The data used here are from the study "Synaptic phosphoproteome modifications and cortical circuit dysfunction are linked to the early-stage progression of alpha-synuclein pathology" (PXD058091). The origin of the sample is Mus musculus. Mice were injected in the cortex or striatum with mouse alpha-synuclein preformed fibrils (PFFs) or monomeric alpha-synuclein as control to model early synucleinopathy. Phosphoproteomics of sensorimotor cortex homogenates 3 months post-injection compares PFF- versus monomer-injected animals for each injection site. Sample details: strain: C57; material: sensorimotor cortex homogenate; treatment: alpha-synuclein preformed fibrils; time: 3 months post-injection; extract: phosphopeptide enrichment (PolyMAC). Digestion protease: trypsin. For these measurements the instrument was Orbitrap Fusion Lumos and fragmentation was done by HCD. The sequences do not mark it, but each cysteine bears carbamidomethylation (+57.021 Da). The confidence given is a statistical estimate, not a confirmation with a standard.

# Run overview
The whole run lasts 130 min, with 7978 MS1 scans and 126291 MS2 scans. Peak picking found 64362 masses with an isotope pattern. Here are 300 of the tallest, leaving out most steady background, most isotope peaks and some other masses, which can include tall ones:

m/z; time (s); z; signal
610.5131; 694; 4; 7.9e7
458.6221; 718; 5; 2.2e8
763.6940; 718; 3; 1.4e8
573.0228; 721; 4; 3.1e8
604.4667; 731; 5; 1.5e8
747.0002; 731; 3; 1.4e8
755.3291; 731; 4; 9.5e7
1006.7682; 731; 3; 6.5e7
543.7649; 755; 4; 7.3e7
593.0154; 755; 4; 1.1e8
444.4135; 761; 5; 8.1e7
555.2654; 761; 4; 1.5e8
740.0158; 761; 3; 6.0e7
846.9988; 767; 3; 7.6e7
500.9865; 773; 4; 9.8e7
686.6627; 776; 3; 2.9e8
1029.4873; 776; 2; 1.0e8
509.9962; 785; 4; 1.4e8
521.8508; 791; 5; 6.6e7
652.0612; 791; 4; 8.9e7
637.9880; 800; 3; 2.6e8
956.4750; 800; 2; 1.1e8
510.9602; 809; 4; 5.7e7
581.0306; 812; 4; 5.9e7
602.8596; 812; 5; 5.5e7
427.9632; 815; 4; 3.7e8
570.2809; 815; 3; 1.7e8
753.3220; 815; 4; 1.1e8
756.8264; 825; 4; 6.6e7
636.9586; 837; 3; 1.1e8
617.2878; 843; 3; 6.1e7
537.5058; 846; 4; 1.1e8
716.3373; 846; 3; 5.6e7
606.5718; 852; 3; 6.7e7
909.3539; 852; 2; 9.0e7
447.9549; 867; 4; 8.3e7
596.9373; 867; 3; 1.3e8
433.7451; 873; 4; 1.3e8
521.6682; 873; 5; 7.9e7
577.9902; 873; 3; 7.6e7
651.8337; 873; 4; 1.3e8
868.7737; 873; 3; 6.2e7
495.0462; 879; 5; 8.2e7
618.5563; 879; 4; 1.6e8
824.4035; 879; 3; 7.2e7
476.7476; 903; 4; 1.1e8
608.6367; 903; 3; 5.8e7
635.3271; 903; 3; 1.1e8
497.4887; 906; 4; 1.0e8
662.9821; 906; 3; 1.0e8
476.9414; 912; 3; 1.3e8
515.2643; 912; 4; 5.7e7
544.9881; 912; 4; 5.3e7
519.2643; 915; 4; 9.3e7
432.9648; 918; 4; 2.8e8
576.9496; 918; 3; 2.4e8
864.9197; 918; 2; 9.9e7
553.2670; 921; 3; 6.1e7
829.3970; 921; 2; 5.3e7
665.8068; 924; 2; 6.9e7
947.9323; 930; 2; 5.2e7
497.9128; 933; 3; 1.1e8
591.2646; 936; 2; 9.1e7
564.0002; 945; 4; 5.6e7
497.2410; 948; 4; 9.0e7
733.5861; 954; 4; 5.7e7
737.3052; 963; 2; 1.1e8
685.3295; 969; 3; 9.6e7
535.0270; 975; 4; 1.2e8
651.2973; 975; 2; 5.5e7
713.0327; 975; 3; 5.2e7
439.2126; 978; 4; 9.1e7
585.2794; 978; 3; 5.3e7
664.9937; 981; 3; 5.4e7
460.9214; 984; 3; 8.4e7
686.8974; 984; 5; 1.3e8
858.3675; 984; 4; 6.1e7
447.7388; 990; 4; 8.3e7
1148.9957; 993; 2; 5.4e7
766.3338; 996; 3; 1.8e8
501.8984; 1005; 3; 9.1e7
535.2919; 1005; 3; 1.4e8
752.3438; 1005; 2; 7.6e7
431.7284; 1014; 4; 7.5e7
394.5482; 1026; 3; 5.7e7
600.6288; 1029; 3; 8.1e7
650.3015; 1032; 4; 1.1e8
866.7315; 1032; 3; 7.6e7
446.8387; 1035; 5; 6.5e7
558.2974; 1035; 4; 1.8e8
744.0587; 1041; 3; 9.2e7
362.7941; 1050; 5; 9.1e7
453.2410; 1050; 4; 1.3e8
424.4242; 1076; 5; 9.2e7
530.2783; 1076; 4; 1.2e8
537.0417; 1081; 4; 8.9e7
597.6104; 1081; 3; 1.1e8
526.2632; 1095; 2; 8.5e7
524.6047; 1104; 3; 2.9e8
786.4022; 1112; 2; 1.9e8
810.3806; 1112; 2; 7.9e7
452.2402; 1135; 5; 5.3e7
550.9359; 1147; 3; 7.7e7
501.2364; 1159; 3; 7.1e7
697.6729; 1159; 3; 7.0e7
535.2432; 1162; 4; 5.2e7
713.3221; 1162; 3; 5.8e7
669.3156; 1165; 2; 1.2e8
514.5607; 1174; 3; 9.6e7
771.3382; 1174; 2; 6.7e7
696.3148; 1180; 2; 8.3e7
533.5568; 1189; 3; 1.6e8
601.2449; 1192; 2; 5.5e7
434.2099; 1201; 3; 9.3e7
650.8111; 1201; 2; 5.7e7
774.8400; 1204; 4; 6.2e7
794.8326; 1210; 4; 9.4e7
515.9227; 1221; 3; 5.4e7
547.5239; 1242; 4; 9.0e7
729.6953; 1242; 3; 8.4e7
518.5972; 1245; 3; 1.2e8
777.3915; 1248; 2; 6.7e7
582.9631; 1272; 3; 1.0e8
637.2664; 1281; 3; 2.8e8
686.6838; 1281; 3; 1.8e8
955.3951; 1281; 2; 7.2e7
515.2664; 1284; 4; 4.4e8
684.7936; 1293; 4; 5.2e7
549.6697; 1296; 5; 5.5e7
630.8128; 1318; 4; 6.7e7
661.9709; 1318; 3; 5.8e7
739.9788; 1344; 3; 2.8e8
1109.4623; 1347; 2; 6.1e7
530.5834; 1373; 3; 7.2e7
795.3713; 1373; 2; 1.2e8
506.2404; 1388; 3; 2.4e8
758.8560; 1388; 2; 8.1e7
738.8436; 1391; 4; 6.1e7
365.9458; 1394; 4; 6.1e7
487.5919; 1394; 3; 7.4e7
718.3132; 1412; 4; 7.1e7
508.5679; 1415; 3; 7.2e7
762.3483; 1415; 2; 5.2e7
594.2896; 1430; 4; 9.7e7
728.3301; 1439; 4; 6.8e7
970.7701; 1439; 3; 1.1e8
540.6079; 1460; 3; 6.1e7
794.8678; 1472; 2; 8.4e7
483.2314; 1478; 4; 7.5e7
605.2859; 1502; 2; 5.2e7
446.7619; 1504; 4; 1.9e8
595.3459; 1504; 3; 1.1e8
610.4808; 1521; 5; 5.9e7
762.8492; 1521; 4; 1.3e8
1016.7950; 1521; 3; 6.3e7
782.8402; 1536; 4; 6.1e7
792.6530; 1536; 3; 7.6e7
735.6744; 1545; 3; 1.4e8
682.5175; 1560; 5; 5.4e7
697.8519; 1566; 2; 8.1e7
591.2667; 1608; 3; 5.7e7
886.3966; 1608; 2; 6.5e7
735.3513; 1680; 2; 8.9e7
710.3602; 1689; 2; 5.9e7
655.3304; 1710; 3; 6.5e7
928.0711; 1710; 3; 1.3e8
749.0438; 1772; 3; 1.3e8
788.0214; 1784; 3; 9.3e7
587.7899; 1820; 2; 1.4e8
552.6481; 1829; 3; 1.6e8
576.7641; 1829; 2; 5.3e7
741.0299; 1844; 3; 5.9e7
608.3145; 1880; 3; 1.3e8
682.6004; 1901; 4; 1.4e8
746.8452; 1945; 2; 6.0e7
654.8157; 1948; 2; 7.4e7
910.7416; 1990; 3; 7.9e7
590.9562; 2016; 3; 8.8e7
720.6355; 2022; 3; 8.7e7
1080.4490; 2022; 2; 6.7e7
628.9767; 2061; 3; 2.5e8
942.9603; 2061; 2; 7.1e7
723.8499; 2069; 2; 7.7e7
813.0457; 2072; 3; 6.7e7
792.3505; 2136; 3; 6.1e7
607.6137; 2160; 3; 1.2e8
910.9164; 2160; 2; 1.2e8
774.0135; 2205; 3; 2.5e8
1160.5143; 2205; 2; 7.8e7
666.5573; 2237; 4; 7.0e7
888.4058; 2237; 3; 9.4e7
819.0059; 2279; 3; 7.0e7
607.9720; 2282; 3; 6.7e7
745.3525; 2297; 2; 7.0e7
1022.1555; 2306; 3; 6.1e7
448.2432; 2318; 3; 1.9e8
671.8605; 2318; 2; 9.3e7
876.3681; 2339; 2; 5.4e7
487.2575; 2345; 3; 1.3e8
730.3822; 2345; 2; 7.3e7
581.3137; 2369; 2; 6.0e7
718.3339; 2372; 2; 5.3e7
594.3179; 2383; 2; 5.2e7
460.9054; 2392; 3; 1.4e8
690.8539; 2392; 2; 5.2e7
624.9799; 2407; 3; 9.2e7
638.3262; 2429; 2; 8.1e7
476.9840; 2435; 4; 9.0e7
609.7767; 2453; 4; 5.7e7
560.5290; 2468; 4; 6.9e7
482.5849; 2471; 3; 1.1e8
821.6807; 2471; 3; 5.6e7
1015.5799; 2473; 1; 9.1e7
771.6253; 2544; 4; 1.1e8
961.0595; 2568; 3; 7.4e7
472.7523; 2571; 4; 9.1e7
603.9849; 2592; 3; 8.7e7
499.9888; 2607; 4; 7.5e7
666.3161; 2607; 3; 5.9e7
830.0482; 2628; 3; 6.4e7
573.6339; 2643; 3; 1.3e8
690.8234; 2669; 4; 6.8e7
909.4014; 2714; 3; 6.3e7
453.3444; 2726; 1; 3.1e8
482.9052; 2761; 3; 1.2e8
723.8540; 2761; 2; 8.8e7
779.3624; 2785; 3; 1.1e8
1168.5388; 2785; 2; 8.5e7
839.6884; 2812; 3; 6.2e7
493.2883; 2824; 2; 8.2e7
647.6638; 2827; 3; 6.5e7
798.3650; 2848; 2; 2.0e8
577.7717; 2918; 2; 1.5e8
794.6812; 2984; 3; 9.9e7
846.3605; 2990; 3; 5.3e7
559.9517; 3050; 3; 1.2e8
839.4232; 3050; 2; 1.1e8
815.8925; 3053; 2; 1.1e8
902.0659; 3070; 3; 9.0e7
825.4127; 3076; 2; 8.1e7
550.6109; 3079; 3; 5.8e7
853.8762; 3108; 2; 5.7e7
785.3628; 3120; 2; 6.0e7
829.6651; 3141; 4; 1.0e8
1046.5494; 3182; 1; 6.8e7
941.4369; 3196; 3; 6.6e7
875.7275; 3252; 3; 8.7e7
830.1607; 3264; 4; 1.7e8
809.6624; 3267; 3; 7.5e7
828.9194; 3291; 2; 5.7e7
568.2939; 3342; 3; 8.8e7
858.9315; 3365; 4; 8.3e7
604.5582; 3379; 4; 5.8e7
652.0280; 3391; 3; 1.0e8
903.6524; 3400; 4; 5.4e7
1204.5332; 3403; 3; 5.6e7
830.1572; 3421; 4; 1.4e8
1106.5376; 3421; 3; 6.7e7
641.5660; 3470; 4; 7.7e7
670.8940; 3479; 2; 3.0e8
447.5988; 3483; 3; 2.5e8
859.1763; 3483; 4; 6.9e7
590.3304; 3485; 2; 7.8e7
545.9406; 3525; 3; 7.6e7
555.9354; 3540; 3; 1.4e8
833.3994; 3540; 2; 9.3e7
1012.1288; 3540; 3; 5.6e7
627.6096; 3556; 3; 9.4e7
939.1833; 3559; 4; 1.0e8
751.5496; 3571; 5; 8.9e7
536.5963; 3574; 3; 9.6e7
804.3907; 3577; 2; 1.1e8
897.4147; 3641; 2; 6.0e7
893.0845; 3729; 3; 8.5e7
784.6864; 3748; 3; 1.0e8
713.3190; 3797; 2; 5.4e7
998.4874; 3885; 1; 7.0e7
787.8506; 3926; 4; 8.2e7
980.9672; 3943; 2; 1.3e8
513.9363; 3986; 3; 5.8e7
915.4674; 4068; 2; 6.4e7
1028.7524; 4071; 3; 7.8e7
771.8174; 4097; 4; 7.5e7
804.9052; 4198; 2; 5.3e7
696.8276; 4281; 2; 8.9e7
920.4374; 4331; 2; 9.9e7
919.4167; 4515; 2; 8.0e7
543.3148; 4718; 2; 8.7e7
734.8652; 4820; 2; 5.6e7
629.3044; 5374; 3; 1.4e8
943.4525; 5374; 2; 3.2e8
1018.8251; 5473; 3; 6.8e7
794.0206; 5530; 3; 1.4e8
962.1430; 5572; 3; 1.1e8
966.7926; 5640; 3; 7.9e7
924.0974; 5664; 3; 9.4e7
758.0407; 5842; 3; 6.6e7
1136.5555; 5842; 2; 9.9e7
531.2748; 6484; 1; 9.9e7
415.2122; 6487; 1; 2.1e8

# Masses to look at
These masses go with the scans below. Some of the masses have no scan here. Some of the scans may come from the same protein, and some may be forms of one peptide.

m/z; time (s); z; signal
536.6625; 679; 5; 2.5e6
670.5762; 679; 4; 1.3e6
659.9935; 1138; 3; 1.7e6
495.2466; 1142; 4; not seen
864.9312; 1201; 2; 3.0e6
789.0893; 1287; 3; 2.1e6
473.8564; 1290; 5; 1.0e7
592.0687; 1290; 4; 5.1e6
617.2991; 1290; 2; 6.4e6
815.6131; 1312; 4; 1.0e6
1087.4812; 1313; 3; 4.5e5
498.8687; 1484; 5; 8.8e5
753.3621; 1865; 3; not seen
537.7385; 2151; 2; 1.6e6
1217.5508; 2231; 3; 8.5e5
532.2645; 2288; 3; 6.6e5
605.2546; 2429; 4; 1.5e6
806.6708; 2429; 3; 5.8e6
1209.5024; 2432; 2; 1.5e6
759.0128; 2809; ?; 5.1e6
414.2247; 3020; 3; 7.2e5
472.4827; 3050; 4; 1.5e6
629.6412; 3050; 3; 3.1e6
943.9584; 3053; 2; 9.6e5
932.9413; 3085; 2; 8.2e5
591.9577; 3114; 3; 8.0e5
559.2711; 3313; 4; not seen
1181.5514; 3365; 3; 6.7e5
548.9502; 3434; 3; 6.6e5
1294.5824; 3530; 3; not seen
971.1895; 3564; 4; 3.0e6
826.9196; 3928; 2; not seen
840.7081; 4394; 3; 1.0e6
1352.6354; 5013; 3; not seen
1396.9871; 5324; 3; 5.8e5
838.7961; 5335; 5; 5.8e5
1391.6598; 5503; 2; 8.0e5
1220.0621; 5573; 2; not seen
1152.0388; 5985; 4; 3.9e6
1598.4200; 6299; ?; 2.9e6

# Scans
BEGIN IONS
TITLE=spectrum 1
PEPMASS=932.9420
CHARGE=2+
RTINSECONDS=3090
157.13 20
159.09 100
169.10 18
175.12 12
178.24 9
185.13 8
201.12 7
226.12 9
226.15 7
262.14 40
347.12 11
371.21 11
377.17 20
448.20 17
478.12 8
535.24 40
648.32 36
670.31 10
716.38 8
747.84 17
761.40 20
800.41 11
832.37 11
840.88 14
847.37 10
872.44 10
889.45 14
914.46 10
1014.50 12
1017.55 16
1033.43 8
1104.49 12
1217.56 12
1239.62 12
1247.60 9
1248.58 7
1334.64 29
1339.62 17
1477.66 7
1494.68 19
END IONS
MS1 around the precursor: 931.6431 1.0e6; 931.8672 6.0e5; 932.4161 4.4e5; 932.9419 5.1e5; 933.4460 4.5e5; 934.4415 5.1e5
Peak identities: 262.14 = y2, 377.17 = y3, 448.20 = y4, 535.24 = y5, 648.32 = y6, 761.40 = y7, 1017.55 = y9, 1247.60 = y11, 1334.64 = y12, 1494.68 = y13, 747.84 = y13^2, 840.88 = y14^2, 185.13 = b2, 371.21 = b3, 1217.56 = b10, 872.44 = y8-17, 1477.66 = y13-17, 832.37 = y14-17^2, 157.13 = a2, 201.12 = internal LS, 347.12 = internal WC, 478.12 = internal CSDD, 159.09 = immonium W
Likeliest peptide: ALWCSDDKQILSADDK (almost certain, 99%)

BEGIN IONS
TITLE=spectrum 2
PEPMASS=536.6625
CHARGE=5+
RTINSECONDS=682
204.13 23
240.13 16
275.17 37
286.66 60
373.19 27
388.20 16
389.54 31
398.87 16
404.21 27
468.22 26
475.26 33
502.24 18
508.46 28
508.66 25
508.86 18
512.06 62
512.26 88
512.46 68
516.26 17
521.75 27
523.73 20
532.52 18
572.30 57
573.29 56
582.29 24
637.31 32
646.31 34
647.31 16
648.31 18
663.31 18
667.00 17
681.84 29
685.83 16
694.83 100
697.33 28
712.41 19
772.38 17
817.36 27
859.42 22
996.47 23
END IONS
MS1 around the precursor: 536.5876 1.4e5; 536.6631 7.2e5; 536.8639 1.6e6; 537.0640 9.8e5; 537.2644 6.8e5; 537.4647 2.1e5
Peak identities: 204.13 = y2, 275.17 = y3, 404.21 = y4, 475.26 = y5, 572.30 = y6, 286.66 = y6^2, 772.38 = y8, 859.42 = y9, 996.47 = y10, 582.29 = b10^2, 646.31 = b11^2, 694.83 = b12^2, 516.26 = b14^3, 468.22 = b8-18^2, 573.29 = b10-18^2, 637.31 = b11-18^2, 685.83 = b12-18^2
Likeliest peptide: EDKEGKHEPLQPSAHHSAEPAEAGK (almost certain, 99%)

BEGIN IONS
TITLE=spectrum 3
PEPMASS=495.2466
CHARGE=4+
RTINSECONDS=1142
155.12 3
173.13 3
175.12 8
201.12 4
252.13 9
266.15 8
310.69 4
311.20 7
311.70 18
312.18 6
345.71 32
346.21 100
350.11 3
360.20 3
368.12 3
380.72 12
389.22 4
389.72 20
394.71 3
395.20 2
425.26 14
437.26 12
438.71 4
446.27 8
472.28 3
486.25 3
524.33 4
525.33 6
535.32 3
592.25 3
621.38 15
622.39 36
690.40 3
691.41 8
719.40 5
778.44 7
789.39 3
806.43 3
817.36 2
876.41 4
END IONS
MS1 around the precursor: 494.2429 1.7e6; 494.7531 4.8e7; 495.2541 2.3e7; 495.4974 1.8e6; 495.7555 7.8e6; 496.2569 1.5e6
Peak identities: 472.28 = y4, 592.25 = b6
Likeliest peptide: HGANPDLRDEDGKTPLDK (about even, 60%)

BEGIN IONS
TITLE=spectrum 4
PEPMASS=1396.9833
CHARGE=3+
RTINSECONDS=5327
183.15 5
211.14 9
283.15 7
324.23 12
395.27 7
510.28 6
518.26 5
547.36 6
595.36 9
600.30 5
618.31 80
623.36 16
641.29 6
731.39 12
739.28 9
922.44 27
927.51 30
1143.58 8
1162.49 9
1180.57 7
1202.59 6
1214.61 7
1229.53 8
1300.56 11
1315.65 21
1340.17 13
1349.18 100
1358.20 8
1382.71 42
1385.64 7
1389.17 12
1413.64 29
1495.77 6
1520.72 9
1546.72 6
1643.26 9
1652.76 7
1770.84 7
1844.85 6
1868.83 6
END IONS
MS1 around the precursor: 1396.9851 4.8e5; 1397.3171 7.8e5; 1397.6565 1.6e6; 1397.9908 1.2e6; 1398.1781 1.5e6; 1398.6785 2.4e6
Peak identities: 1180.57 = y10, 1520.72 = y13, 922.44 = y16^2, 510.28 = b5, 623.36 = b6, 595.36 = a6
Likeliest peptide: APMPLLPSPPPPEPESSEDPIS[Phospho]PPEPQDLSSSICKEEK (less likely, 30%); alternatively APMPLLPS[Phospho]PPPPEPESSEDPISPPEPQDLSSSICKEEK (less likely, 20%); alternatively APMPLLPSPPPPEPESS[Phospho]EDPISPPEPQDLSSSICKEEK (less likely, 5%); alternatively APMPLLPSPPPPEPES[Phospho]SEDPISPPEPQDLSSSICKEEK (less likely, 5%)

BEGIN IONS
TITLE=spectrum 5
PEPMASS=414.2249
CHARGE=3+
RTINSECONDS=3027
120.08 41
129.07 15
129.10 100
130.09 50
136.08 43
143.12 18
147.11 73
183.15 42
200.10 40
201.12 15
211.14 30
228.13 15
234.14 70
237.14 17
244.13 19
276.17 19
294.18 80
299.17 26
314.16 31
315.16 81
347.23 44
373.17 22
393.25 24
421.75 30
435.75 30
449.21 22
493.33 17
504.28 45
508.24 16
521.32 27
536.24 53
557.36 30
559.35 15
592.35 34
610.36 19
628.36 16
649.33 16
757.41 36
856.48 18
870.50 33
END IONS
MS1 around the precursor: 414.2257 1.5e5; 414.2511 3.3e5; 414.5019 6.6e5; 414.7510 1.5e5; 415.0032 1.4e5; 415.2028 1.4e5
Peak identities: 147.11 = y1, 294.18 = y2, 393.25 = y3, 521.32 = y4, 592.35 = y5, 244.13 = b2, 373.17 = b3, 536.24 = b4, 649.33 = b5, 129.10 = y1-18, 130.09 = y1-17, 276.17 = y2-18, 504.28 = y4-17, 299.17 = internal AQV, 120.08 = immonium F, 136.08 = immonium Y
Likeliest peptide: DKEYLAQVFK (almost certain, 99%)

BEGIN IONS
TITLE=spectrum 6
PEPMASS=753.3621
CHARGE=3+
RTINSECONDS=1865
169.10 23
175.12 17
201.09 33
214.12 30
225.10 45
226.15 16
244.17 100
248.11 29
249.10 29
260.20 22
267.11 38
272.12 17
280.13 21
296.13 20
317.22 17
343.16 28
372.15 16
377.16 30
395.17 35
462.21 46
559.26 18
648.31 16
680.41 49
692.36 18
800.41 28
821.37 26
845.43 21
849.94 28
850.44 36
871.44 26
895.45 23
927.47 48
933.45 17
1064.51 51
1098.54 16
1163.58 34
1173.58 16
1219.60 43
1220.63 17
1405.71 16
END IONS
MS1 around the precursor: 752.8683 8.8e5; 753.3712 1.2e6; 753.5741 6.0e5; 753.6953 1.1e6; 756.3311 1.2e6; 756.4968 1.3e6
Peak identities: 260.20 = y2, 680.41 = y6, 1219.60 = y11, 1405.71 = y13, 849.94 = y16^2, 933.45 = y17^2, 225.10 = b2, 296.13 = b3, 462.21 = b5-98, 559.26 = b6-98, 280.13 = b6-98^2, 850.44 = y16^2 13C
Likeliest peptide: HSAPS[Phospho]PPVSVGSEEHPHSVLK (highly likely, 90%)

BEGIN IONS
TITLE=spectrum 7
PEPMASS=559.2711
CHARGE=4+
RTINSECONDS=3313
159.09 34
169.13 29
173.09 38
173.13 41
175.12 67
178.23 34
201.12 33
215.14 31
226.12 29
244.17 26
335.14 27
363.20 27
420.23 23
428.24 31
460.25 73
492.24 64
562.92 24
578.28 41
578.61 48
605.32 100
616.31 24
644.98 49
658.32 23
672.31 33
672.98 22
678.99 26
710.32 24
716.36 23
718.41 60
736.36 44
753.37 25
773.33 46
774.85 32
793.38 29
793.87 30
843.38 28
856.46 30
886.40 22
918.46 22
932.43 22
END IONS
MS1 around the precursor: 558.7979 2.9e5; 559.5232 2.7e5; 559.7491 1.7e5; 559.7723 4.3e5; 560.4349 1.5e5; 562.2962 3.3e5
Peak identities: 175.12 = y1, 363.20 = y3, 492.24 = y4, 605.32 = y5, 718.41 = y6, 428.24 = y7^2, 672.31 = y11^2, 736.36 = y12^2, 793.38 = y13^2, 578.28 = y14^3, 644.98 = y16^3, 658.32 = b17^3, 173.09 = a2, 173.13 = internal SL-28, 201.12 = internal SL
Likeliest peptide: EATSLFNKDDEEHLLETSR (almost certain, 99%)

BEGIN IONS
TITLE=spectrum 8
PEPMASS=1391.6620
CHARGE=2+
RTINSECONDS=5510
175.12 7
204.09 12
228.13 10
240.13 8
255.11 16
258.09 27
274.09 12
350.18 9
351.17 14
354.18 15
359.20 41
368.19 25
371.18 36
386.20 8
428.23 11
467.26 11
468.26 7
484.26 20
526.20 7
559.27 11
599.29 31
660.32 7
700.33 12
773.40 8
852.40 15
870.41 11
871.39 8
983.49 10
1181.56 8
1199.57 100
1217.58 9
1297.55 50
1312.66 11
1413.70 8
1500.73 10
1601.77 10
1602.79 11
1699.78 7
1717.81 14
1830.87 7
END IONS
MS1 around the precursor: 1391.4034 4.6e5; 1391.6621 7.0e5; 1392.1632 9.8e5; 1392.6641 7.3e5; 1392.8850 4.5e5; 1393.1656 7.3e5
Peak identities: 175.12 = y1, 359.20 = y3, 526.20 = y4, 1297.55 = y11, 228.13 = b2, 386.20 = b4, 428.23 = y4-98, 559.27 = y5-98, 660.32 = y6-98, 773.40 = y7-98, 1199.57 = y11-98, 1312.66 = y12-98, 1413.70 = y13-98, 1500.73 = y14-98, 1601.77 = y15-98, 368.19 = b4-18, 467.26 = b5-18, 258.09 = internal PC, 371.18 = internal PCL, 484.26 = internal PCLL, 599.29 = internal PCLLD, 700.33 = internal PCLLDT
Likeliest peptide: LNGTVPCLLDTSTIPAEELTMS[Phospho]PSR (almost certain, 98%)

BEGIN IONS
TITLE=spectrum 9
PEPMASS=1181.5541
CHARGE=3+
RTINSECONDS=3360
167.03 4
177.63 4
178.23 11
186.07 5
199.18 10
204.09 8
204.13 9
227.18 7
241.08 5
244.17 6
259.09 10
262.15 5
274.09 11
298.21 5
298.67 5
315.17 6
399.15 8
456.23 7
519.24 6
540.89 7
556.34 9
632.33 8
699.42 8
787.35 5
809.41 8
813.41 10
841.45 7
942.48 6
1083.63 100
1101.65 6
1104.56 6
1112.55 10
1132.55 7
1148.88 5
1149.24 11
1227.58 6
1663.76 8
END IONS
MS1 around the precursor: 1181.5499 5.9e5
Peak identities: 204.13 = y2, 519.24 = y5, 632.33 = y6, 227.18 = b2, 298.21 = b3, 699.42 = b7, 315.17 = y3-18, 199.18 = a2
Likeliest peptide: LIAASSRPNQAGSEGQLVLSSSQS[Phospho]EESDLGEEGK selected as M+2 (less likely, 10%); alternatively LIAASSRPNQAGSEGQLVLSSSQSEES[Phospho]DLGEEGK selected as M+2 (less likely, 10%); alternatively LIAASSRPNQAGSEGQLVLSSS[Phospho]QSEESDLGEEGK selected as M+2 (less likely, 10%); alternatively LIAASSRPNQAGSEGQLVLS[Phospho]SSQSEESDLGEEGK selected as M+2 (less likely, 10%)

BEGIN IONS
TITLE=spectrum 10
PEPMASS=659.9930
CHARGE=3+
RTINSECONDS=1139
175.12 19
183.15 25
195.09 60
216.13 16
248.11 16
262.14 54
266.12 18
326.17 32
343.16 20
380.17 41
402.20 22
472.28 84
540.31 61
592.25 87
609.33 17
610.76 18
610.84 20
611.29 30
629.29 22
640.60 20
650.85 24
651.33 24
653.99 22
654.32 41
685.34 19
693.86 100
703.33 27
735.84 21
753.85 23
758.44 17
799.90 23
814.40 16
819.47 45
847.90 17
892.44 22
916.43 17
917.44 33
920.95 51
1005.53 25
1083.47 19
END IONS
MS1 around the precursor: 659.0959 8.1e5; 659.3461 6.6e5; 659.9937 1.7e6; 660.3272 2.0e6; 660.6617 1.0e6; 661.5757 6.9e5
Peak identities: 262.14 = y2, 472.28 = y4, 758.44 = y7, 693.86 = y12^2, 799.90 = y14^2, 892.44 = y16^2, 920.95 = y17^2, 195.09 = b2, 266.12 = b3, 380.17 = b4, 592.25 = b6, 610.76 = b11^2, 703.33 = b13^2, 753.85 = b14^2, 916.43 = b17^2, 685.34 = y12-17^2, 248.11 = b3-18, 653.99 = prec-18^3, 654.32 = prec-17^3, 326.17 = internal PDL, 402.20 = internal DGKT
Likeliest peptide: HGANPDLRDEDGKTPLDK (almost certain, 99%)

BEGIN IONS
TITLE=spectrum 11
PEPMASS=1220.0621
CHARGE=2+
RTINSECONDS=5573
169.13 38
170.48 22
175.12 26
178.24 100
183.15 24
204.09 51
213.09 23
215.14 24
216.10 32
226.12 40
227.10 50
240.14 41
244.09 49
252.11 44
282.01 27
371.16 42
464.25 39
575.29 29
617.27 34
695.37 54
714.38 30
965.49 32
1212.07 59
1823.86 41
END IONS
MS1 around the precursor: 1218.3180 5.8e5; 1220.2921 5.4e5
Peak identities: no ion series assigned
Likeliest peptide: unknown

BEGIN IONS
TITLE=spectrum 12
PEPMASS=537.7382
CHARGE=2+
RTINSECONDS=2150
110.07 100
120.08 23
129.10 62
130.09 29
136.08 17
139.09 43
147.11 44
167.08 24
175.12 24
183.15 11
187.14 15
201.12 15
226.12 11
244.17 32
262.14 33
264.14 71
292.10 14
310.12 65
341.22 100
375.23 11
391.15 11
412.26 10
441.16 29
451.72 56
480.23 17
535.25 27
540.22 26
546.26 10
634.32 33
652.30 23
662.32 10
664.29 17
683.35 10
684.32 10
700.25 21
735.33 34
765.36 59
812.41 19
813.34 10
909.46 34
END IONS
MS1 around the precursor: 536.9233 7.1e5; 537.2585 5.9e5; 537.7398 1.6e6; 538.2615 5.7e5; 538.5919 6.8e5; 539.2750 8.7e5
Peak identities: 147.11 = y1, 262.14 = y2, 375.23 = y3, 535.25 = y4, 634.32 = y5, 765.36 = y6, 451.72 = y7^2, 480.23 = y8^2, 310.12 = b3, 441.16 = b4, 540.22 = b5, 700.25 = b6, 813.34 = b7, 129.10 = y1-18, 130.09 = y1-17, 292.10 = b3-18, 391.15 = internal MVC, 110.07 = immonium H
Likeliest peptide: DGHMVCLDK (almost certain, 99%)

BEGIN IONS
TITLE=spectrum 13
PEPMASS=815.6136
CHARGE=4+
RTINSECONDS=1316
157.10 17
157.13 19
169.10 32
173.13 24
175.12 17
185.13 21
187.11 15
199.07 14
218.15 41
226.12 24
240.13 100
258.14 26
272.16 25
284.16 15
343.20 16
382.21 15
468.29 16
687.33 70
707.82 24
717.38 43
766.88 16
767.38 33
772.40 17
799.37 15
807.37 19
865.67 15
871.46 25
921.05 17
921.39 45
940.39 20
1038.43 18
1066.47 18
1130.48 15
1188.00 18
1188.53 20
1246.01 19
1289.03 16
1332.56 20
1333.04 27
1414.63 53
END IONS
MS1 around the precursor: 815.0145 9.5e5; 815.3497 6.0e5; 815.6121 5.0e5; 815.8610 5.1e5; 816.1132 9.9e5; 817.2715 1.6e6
Peak identities: 218.15 = y2, 687.33 = y6, 1188.53 = y10, 1414.63 = y12, 707.82 = y12^2, 1130.48 = y19^2, 1188.00 = y20^2, 1289.03 = y22^2, 1332.56 = y23^2, 921.05 = y24^3, 187.11 = b2, 258.14 = b3, 1038.43 = b29^3, 169.10 = b2-18, 240.13 = b3-18, 157.13 = internal AL-28, 185.13 = internal AL, 226.12 = internal PQ, 272.16 = internal SAL, 343.20 = internal SALA, 921.39 = y24^3 13C
Likeliest peptide: VSALAGPSSDDENEEESKPEKEDEPQEDAK (highly likely, 90%)

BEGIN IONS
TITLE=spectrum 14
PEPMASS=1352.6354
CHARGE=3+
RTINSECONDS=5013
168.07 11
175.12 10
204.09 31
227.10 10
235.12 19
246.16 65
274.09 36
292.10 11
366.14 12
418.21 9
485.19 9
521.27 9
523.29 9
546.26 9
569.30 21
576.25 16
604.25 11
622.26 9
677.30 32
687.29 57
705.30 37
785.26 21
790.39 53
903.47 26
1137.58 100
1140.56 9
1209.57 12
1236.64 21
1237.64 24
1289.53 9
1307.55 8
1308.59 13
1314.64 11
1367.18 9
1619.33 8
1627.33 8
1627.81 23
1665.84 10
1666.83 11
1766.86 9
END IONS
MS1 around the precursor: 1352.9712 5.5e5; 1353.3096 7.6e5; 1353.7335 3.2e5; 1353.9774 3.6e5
Peak identities: 175.12 = y1, 246.16 = y2, 418.21 = y4, 546.26 = y5, 677.30 = y6, 790.39 = y7, 903.47 = y8, 1137.58 = y10, 569.30 = y10^2, 1236.64 = y11, 1665.84 = y16, 227.10 = b2, 622.26 = b6, 604.25 = b6-18, 705.30 = b7-98, 785.26 = b7-18, 235.12 = internal PH, 523.29 = internal PPQLS, 1237.64 = y11 13C, 1666.83 = y16 13C
Likeliest peptide: EPSGNHT[Phospho]PPQLSPSLSQSTYTTGGSLDVPHIIMQGDAR (more likely than not, 80%); alternatively EPSGNHTPPQLS[Phospho]PSLSQSTYTTGGSLDVPHIIMQGDAR (less likely, 5%)

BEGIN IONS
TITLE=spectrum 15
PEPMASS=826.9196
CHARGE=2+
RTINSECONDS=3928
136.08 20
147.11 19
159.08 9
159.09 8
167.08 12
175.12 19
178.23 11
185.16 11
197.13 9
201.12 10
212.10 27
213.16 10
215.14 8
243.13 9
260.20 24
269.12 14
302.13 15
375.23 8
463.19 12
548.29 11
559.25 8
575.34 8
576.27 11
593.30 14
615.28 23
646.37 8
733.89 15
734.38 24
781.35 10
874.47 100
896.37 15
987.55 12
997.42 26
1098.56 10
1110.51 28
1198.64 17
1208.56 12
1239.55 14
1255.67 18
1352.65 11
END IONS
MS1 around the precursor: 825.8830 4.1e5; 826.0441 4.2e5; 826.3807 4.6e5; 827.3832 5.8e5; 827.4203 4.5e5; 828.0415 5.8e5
Peak identities: 147.11 = y1, 260.20 = y2, 375.23 = y3, 575.34 = y5, 646.37 = y6, 874.47 = y8, 987.55 = y9, 1198.64 = y11, 1255.67 = y12, 733.89 = y14^2, 159.08 = a2, 269.12 = internal PNG, 593.30 = internal PNGPNL, 615.28 = internal PMATVD
Likeliest peptide: DAPNGPNLPMATVDIK (almost certain, 99%)

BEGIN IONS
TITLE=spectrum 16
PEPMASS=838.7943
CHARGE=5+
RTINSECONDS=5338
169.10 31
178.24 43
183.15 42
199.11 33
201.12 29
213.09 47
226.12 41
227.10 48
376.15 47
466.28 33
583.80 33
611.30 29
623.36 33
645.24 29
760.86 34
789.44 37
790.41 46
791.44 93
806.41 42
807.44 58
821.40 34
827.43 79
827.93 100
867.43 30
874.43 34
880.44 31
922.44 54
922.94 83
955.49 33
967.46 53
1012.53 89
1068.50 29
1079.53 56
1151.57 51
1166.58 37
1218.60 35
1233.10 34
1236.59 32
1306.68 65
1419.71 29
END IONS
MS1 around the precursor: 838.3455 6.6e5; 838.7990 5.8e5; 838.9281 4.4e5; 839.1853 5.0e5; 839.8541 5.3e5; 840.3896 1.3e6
Peak identities: 806.41 = y6, 760.86 = y13^2, 922.44 = y16^2, 1236.59 = y22^2, 169.10 = b2, 623.36 = b6, 789.44 = b8-98, 1306.68 = b13-98, 922.94 = y16^2 13C
Likeliest peptide: APMPLLPS[Phospho]PPPPEPESSEDPISPPEPQDLSSSICKEEK selected as M+1 (less likely, 25%); alternatively APMPLLPSPPPPEPES[Phospho]SEDPISPPEPQDLSSSICKEEK selected as M+1 (less likely, 15%); alternatively APMPLLPSPPPPEPESSEDPIS[Phospho]PPEPQDLSSSICKEEK selected as M+1 (less likely, 15%); alternatively APMPLLPSPPPPEPESS[Phospho]EDPISPPEPQDLSSSICKEEK selected as M+1 (less likely, 10%)

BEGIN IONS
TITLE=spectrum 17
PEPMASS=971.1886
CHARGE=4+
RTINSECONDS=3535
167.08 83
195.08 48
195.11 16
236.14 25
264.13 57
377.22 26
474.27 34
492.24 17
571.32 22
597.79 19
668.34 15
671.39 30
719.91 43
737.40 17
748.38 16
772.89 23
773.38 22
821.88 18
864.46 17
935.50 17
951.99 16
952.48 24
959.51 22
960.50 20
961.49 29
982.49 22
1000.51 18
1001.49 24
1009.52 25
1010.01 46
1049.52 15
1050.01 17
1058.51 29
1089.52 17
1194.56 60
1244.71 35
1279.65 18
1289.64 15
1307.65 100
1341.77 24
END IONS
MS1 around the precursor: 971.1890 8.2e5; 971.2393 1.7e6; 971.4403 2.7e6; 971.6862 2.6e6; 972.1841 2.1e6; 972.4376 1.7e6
Peak identities: 748.38 = y6, 982.49 = y8, 821.88 = y14^2, 1194.56 = b10, 597.79 = b10^2, 1307.65 = b11, 772.89 = y14-98^2, 1058.51 = y19-98^2, 1289.64 = b11-18, 1279.65 = a11
Likeliest peptide: VKEVHDELEDLPS[Phospho]PPPPLS[Phospho]PPPTTS[Phospho]PHKQTEDK (about even, 50%); alternatively VKEVHDELEDLPS[Phospho]PPPPLS[Phospho]PPPTT[Phospho]SPHKQTEDK (less likely, 5%); alternatively VKEVHDELEDLPS[Phospho]PPPPLS[Phospho]PPPT[Phospho]TSPHKQTEDK (less likely, 5%)

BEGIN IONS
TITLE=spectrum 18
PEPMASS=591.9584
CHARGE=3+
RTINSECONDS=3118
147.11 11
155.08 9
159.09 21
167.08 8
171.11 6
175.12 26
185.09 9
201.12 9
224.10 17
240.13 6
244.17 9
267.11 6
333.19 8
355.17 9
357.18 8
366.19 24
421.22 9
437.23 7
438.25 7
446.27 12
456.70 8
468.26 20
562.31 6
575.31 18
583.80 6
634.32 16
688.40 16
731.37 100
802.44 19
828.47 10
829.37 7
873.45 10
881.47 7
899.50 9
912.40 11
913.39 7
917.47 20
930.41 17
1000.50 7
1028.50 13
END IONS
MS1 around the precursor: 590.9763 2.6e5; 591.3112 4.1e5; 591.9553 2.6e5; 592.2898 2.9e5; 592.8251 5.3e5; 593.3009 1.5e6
Peak identities: 175.12 = y1, 634.32 = y6, 731.37 = y7, 366.19 = y7^2, 437.23 = b3, 829.37 = b6, 930.41 = b7, 357.18 = y7-18^2, 912.40 = b7-18, 456.70 = b7-18^2, 155.08 = internal PG, 201.12 = internal SI, 159.09 = immonium W
Likeliest peptide: WLHDYNTLPGSSIDR (highly likely, 90%)

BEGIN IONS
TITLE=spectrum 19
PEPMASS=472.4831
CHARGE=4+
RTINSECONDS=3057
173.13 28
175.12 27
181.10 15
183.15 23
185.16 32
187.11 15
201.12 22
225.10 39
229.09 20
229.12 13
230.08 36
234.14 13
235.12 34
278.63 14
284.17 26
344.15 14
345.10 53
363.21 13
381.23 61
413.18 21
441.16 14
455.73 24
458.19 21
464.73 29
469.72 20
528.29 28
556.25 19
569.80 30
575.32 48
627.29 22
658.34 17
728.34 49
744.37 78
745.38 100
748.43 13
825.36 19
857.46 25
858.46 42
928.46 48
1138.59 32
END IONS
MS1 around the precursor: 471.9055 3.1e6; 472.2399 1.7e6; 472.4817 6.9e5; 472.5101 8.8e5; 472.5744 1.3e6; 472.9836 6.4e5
Peak identities: 234.14 = y2, 575.32 = y5, 825.36 = b6, 413.18 = b6^2, 469.72 = b7^2
Likeliest peptide: KDHEEWICTINNISK (highly likely, 90%)
Further peaks fit a co-eluting peptide: VISHPTLPISITAHEDR/4 at m/z 472.26, with 175.12 = y1, 556.25 = y4, 627.29 = y5, 728.34 = y6, 928.46 = y8, 1138.59 = y10

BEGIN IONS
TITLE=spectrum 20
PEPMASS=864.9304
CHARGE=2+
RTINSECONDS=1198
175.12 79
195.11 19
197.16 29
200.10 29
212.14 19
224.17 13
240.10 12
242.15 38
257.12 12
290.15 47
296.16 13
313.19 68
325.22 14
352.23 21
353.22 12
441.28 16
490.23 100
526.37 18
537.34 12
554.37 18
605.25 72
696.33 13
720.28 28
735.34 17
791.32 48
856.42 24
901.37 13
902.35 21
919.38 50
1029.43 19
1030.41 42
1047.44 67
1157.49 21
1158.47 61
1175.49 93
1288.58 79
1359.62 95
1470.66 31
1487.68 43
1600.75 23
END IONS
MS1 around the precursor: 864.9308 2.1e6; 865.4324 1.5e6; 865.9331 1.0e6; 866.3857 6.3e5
Peak identities: 175.12 = y1, 290.15 = y2, 490.23 = y4, 605.25 = y5, 720.28 = y6, 791.32 = y7, 919.38 = y8, 1047.44 = y9, 1175.49 = y10, 1288.58 = y11, 1359.62 = y12, 1487.68 = y13, 1600.75 = y14, 441.28 = b4, 554.37 = b5, 901.37 = y8-18, 902.35 = y8-17, 1029.43 = y9-18, 1030.41 = y9-17, 1157.49 = y10-18, 1158.47 = y10-17, 1470.66 = y13-17, 735.34 = y13-18^2, 224.17 = b2-18, 352.23 = b3-18, 353.22 = b3-17, 537.34 = b5-17, 526.37 = a5, 856.42 = prec-17^2, 200.10 = internal QA, 242.15 = internal IQ, 257.12 = internal QQ, 313.19 = internal IQA
Likeliest peptide: KIQALQQQADDAEDR (almost certain, 99%)

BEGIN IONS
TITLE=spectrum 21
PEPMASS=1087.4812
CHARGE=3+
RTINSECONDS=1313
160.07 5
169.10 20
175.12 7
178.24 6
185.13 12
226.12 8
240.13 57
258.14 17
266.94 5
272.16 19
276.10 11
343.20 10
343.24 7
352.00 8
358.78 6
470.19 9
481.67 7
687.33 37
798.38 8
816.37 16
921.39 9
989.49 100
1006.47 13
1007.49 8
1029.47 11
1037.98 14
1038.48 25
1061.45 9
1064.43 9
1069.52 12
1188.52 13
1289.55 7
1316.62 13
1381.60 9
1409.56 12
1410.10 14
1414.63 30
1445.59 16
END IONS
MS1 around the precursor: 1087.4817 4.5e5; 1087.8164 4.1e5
Relative to scan 13, this peptide measures about 1.00 Da heavier. Recurring here: scan 13's b3, y6, y10 and y12.
Peak identities: 687.33 = y6, 816.37 = y7, 1188.52 = y10, 1414.63 = y12, 1445.59 = y26^2, 258.14 = b3, 169.10 = b2-18, 240.13 = b3-18, 226.12 = internal AGP, 272.16 = internal SAL, 343.20 = internal SALA, 470.19 = internal DEPQ
Likeliest peptide: VSALAGPSSDDEN[Deamidated]EEESKPEKEDEPQEDAK (about even, 55%); alternatively VSALAGPSSDDENEEESKPEKEDEPQEDAK selected as M+1 (less likely, 15%)

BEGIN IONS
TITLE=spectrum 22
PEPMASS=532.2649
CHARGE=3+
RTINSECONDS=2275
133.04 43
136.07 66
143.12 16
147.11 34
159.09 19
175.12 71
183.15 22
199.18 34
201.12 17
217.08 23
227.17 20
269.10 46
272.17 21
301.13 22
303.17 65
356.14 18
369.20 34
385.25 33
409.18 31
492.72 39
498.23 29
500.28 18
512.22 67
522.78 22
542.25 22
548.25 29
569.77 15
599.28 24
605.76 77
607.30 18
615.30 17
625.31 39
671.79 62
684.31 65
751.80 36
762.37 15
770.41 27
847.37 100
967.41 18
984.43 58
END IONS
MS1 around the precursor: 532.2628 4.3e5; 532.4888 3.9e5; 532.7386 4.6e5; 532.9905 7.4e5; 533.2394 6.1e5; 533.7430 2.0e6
Peak identities: 175.12 = y1, 272.17 = y2, 385.25 = y3, 500.28 = y4, 615.30 = y5, 762.37 = y6, 548.25 = b8^2, 605.76 = b9^2, 136.07 = immonium Y
Likeliest peptide: RRNENYFDDIPR (almost certain, 99%)

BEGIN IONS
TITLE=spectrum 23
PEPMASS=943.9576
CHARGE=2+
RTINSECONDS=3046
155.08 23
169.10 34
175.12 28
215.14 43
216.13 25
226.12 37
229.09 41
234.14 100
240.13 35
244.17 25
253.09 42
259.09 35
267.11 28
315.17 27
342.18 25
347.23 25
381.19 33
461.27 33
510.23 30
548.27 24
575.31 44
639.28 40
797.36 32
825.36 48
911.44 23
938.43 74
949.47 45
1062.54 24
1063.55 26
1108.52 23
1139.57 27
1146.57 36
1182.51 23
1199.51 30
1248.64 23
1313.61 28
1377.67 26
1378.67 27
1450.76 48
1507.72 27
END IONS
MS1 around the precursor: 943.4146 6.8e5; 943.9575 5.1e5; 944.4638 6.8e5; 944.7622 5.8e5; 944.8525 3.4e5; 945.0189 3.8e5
Same neutral mass as scan 19, at another charge and at about the same time. Recurring here: scan 19's b6, y2 and y5.
Peak identities: 234.14 = y2, 347.23 = y3, 461.27 = y4, 575.31 = y5, 949.47 = y8, 1248.64 = y10, 1377.67 = y11, 381.19 = b3, 510.23 = b4, 639.28 = b5, 825.36 = b6, 938.43 = b7, 1199.51 = b9, 226.12 = b2-18, 216.13 = a2, 215.14 = internal TI, 229.09 = internal NN, 253.09 = internal DH, 259.09 = internal EE, 267.11 = internal HE, 315.17 = internal NIS, 342.18 = internal INN, 1378.67 = y11 13C
Likeliest peptide: KDHEEWICTINNISK (almost certain, 99%)

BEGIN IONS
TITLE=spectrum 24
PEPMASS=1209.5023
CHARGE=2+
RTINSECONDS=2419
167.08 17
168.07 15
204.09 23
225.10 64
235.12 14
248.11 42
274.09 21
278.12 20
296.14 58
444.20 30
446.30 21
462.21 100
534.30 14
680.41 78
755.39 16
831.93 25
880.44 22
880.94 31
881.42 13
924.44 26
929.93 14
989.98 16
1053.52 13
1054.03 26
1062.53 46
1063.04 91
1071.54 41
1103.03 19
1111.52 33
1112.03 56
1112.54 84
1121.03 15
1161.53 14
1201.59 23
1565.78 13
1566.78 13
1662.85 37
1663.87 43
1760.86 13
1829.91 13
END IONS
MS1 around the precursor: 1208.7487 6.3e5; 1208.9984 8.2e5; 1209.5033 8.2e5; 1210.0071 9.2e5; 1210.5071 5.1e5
Relative to scan 6, the neutral mass is about 159.93 Da heavier. The peaks in common include that scan's b2, b3 and y6.
Peak identities: 446.30 = y4, 680.41 = y6, 225.10 = b2, 296.14 = b3, 1201.59 = y11-98, 278.12 = b3-18, 462.21 = b5-98, 534.30 = internal PHSVL
Likeliest peptide: HSAPS[Phospho]PPVS[Phospho]VGS[Phospho]EEHPHSVLK (highly likely, 85%)

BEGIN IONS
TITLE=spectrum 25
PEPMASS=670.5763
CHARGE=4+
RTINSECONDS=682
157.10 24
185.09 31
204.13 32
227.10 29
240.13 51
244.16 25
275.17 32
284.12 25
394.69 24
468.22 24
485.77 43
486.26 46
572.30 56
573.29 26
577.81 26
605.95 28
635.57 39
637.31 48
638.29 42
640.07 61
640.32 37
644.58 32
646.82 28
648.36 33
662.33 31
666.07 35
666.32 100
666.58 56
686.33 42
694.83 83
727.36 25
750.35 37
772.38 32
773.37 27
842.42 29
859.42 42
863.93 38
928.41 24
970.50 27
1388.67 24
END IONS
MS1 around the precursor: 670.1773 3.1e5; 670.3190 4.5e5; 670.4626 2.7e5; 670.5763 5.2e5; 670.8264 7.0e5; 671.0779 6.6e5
Same neutral mass as scan 2, at another charge and at about the same time. The peaks in common include scan 2's y2, y3, y6, y8 and y9.
Peak identities: 204.13 = y2, 275.17 = y3, 572.30 = y6, 772.38 = y8, 859.42 = y9, 863.93 = y17^2, 1388.67 = b12, 842.42 = b15^2, 750.35 = y15-17^2, 468.22 = b8-18^2, 637.31 = b11-18^2, 686.33 = b12-17^2, 666.07 = prec-18^4, 666.32 = prec-17^4, 157.10 = internal PS-28, 185.09 = internal PS, 227.10 = internal EP, 666.58 = prec-17^4 13C
Likeliest peptide: EDKEGKHEPLQPSAHHSAEPAEAGK (highly likely, 90%)

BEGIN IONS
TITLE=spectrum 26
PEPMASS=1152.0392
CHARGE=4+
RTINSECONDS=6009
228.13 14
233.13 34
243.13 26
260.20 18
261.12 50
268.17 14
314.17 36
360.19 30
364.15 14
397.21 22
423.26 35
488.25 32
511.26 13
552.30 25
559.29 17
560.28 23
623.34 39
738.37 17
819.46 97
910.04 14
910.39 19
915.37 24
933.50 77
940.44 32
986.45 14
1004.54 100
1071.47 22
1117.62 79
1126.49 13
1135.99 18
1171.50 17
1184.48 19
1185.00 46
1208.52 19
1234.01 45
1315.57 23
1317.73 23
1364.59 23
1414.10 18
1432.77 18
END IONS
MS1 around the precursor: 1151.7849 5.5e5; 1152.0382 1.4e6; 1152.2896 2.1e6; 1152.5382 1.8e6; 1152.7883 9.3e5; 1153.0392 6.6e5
Peak identities: no ion series assigned
Likeliest peptide: no peptide assigned

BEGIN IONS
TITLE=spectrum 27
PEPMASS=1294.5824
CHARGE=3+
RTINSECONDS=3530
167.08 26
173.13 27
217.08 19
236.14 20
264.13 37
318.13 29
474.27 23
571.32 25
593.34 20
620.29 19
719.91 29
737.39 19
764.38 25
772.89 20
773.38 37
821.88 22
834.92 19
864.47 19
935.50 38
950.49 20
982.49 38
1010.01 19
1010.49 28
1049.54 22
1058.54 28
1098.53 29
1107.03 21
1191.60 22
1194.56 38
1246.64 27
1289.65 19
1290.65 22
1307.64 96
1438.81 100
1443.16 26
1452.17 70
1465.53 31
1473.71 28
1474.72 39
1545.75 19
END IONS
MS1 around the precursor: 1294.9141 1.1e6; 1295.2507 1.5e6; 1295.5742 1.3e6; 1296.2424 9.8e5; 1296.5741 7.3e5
Peak identities: 620.29 = y5, 982.49 = y8, 821.88 = y14^2, 593.34 = b5, 950.49 = b8, 1194.56 = b10, 1307.64 = b11, 772.89 = y14-98^2, 1107.03 = y20-98^2, 1289.65 = b11-18, 1473.71 = b13-98, 1290.65 = b11-18 13C, 1474.72 = b13-98 13C
Likeliest peptide: VKEVHDELEDLPS[Phospho]PPPPLS[Phospho]PPPTTS[Phospho]PHKQTEDK (more likely than not, 70%); alternatively VKEVHDELEDLPS[Phospho]PPPPLS[Phospho]PPPT[Phospho]TSPHKQTEDK (less likely, 10%); alternatively VKEVHDELEDLPS[Phospho]PPPPLS[Phospho]PPPTT[Phospho]SPHKQTEDK (less likely, 5%)

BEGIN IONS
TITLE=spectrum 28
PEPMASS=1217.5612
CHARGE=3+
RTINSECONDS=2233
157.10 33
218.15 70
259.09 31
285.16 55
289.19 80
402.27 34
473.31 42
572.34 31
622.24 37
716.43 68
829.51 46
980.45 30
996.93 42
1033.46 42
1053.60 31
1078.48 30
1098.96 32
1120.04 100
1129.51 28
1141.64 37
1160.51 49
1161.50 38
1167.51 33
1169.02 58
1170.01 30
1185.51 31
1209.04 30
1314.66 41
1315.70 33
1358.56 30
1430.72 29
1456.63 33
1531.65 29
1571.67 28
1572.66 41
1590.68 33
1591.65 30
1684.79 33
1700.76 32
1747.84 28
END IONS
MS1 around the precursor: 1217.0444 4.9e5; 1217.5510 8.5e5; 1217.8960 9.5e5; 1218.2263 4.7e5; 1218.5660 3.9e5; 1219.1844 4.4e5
Peak identities: 218.15 = y2, 289.19 = y3, 402.27 = y4, 473.31 = y5, 716.43 = y8, 829.51 = y9, 1053.60 = y11, 157.10 = b2, 285.16 = b3, 1572.66 = b13-18
Likeliest peptide: GVQCEEEEEEKKDSGVASTEDSSSSHITAAALAAK (highly likely, 90%)

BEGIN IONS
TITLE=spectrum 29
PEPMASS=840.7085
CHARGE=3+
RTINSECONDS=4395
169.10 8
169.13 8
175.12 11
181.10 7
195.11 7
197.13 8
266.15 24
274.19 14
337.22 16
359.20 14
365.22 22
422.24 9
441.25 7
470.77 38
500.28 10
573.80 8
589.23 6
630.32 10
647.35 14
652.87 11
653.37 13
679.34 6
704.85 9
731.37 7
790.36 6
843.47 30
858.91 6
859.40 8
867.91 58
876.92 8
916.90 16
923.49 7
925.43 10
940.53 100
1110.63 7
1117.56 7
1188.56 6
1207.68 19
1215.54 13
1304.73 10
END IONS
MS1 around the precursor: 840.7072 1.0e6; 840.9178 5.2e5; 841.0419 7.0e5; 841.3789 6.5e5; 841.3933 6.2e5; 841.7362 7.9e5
Peak identities: 175.12 = y1, 359.20 = y3, 916.90 = y16^2, 573.80 = y11-98^2, 704.85 = y13-98^2, 867.91 = y16-98^2, 925.43 = y17-98^2
Likeliest peptide: VGDTSLDPNDFDFTVTGRGS[Phospho]PSR (more likely than not, 70%); alternatively VGDTSLDPNDFDFT[Phospho]VTGRGSPSR (less likely, 10%); alternatively VGDTSLDPNDFDFTVT[Phospho]GRGSPSR (less likely, 5%)

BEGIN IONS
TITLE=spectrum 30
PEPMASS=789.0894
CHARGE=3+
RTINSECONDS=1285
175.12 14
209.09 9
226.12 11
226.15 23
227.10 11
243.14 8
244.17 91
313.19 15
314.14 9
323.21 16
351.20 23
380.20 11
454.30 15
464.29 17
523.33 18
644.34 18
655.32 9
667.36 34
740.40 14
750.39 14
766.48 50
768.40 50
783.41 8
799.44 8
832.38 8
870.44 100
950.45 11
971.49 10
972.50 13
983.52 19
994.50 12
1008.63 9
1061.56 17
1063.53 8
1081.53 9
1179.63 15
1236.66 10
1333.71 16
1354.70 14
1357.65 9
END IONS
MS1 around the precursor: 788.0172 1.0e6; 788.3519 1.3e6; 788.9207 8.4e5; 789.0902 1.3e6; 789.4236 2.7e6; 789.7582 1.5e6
Peak identities: 244.17 = y2, 454.30 = y4, 766.48 = y7, 1008.63 = y9, 799.44 = y14^2, 243.14 = b3, 380.20 = b4, 655.32 = b7, 768.40 = b8, 994.50 = b10, 1081.53 = b11, 1357.65 = b13, 1061.56 = b20^2, 226.15 = y2-18, 226.12 = b3-17, 750.39 = b8-18, 1063.53 = b11-18, 783.41 = prec-17^3, 209.09 = internal PE-18, 227.10 = internal PE, 313.19 = internal KPS, 314.14 = internal PES, 523.33 = internal PSKPI
Likeliest peptide: KGGHSSTLPESFENKPSKPIPK (highly likely, 90%)

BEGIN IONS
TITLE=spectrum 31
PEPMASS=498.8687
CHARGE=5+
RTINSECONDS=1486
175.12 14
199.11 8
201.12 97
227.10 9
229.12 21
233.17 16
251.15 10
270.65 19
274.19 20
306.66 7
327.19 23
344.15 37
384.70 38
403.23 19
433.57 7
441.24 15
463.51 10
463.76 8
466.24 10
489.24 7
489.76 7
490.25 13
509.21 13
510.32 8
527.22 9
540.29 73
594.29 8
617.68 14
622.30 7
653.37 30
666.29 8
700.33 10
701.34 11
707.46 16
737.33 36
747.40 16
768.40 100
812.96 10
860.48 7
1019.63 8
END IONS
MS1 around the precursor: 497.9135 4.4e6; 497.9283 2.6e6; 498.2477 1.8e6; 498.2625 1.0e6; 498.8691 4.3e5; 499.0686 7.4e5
Peak identities: 175.12 = y1, 707.46 = y6, 1019.63 = y9, 510.32 = y9^2, 812.96 = y14^2, 617.68 = y16^3, 527.22 = b6, 509.21 = b6-18, 622.30 = b7-18
Likeliest peptide: GGHSSTLPESFENKPSKPIPKPR (highly likely, 90%)

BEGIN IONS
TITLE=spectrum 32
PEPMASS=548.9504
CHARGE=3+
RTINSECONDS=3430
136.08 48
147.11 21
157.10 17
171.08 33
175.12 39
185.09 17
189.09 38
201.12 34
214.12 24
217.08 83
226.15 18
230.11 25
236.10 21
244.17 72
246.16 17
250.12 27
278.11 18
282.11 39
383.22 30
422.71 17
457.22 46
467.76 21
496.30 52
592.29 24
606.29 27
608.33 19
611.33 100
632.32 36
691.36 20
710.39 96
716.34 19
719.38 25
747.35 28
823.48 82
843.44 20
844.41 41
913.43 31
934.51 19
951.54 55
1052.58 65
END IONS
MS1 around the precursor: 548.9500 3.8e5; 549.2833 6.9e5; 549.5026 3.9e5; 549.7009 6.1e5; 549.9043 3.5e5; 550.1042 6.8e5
Peak identities: 175.12 = y1, 246.16 = y2, 383.22 = y3, 496.30 = y4, 611.33 = y5, 710.39 = y6, 823.48 = y7, 951.54 = y8, 1052.58 = y9, 608.33 = y10^2, 217.08 = b2, 934.51 = y8-17, 467.76 = y8-17^2, 189.09 = a2, 214.12 = internal VN, 230.11 = internal TQ, 250.12 = internal NY-28, 278.11 = internal NY, 136.08 = immonium Y
Likeliest peptide: TDVNYTQLVDLHAR (almost certain, 99%)

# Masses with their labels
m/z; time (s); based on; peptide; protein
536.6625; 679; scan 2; EDKEGKHEPLQPSAHHSAEPAEAGK; Mecp2
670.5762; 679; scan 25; EDKEGKHEPLQPSAHHSAEPAEAGK; Mecp2
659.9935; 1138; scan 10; HGANPDLRDEDGKTPLDK; Hectd1
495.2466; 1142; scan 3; HGANPDLRDEDGKTPLDK (uncertain); Hectd1, if the peptide is right
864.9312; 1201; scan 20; KIQALQQQADDAEDR; Tpm4
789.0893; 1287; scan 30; KGGHSSTLPESFENKPSKPIPK; Anks1b
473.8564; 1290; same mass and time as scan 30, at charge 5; KGGHSSTLPESFENKPSKPIPK; Anks1b
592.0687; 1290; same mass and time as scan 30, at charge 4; KGGHSSTLPESFENKPSKPIPK; Anks1b
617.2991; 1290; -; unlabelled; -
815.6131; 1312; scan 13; VSALAGPSSDDENEEESKPEKEDEPQEDAK; Hectd1
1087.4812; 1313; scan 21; VSALAGPSSDDEN[Deamidated]EEESKPEKEDEPQEDAK (uncertain); Hectd1, if the peptide is right
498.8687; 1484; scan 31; GGHSSTLPESFENKPSKPIPKPR; Anks1b
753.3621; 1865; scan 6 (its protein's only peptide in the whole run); HSAPS[Phospho]PPVSVGSEEHPHSVLK; Purg (rests on one peptide)
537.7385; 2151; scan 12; DGHMVCLDK; Gpx4
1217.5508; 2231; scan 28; GVQCEEEEEEKKDSGVASTEDSSSSHITAAALAAK; Gphn
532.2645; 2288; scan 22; RRNENYFDDIPR; Anks1b
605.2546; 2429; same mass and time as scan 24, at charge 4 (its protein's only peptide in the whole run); HSAPS[Phospho]PPVS[Phospho]VGS[Phospho]EEHPHSVLK; Purg (rests on one peptide)
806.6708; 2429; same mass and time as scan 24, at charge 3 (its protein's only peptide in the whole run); HSAPS[Phospho]PPVS[Phospho]VGS[Phospho]EEHPHSVLK; Purg (rests on one peptide)
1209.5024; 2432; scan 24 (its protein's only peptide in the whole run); HSAPS[Phospho]PPVS[Phospho]VGS[Phospho]EEHPHSVLK; Purg (rests on one peptide)
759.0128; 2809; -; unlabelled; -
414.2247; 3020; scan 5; DKEYLAQVFK; Dmac2l
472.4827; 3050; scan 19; KDHEEWICTINNISK; Appl1
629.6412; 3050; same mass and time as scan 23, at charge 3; KDHEEWICTINNISK; Appl1
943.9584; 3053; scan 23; KDHEEWICTINNISK; Appl1
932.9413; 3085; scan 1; ALWCSDDKQILSADDK; Strap
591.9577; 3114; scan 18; WLHDYNTLPGSSIDR; Dmac2l
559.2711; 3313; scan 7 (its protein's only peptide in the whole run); EATSLFNKDDEEHLLETSR; Tdrp (rests on one peptide)
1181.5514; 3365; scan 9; LIAASSRPNQAGSEGQLVLSSSQS[Phospho]EESDLGEEGK selected as M+2 (only a guess); Appl1, if the peptide is right
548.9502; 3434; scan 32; TDVNYTQLVDLHAR; Gpx4
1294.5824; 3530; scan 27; VKEVHDELEDLPS[Phospho]PPPPLS[Phospho]PPPTTS[Phospho]PHKQTEDK (site uncertain); Gphn
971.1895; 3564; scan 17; VKEVHDELEDLPS[Phospho]PPPPLS[Phospho]PPPTTS[Phospho]PHKQTEDK (only a guess); Gphn, if the peptide is right
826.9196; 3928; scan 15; DAPNGPNLPMATVDIK; Wasl
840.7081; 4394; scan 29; VGDTSLDPNDFDFTVTGRGS[Phospho]PSR (site uncertain); Mecp2
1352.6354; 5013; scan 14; EPSGNHT[Phospho]PPQLSPSLSQSTYTTGGSLDVPHIIMQGDAR (site uncertain); Anks1b
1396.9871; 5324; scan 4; APMPLLPSPPPPEPESSEDPIS[Phospho]PPEPQDLSSSICKEEK (only a guess); Mecp2, if the peptide is right
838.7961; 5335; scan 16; APMPLLPS[Phospho]PPPPEPESSEDPISPPEPQDLSSSICKEEK selected as M+1 (only a guess); Mecp2, if the peptide is right
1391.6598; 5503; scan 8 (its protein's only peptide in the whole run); LNGTVPCLLDTSTIPAEELTMS[Phospho]PSR; Strada (rests on one peptide)
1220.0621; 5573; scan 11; unlabelled; -
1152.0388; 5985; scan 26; unlabelled; -
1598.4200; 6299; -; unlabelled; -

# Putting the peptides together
- Scans 2, 25 and 29: 2 peptides of Methyl-CpG-binding protein 2 (Mecp2, Q9Z2D6). These scans cover residues 37-61 and 145-167 of its 484 residues. Scans 4 and 16 may belong here too.
- Scans 5 and 18: 2 peptides of ATP synthase subunit s, mitochondrial (Dmac2l, Q9CRA7). These scans cover residues 70-84 and 178-187 of its 200 residues.
- Scans 10 and 13: 2 peptides of E3 ubiquitin-protein ligase HECTD1 (Hectd1, Q69ZR2). These scans cover residues 450-467 and 625-654 of its 2618 residues. Scans 3 and 21 may belong here too.
- Scans 12 and 32: 2 peptides of Phospholipid hydroperoxide glutathione peroxidase GPX4 (Gpx4, O70325). These scans cover residues 50-58 and 76-89 of its 197 residues.
- Scans 14, 22, 30 and 31: 4 peptides of Ankyrin repeat and sterile alpha motif domain-containing protein 1B (Anks1b, Q8BIZ1). These scans cover residues 962-999, 1001-1012 and 1193-1216 of its 1259 residues.
- Scans 27 and 28: 2 peptides of Gephyrin (Gphn, Q8BUV3). These scans cover residues 176-243 of its 769 residues. Scan 17 may belong here too.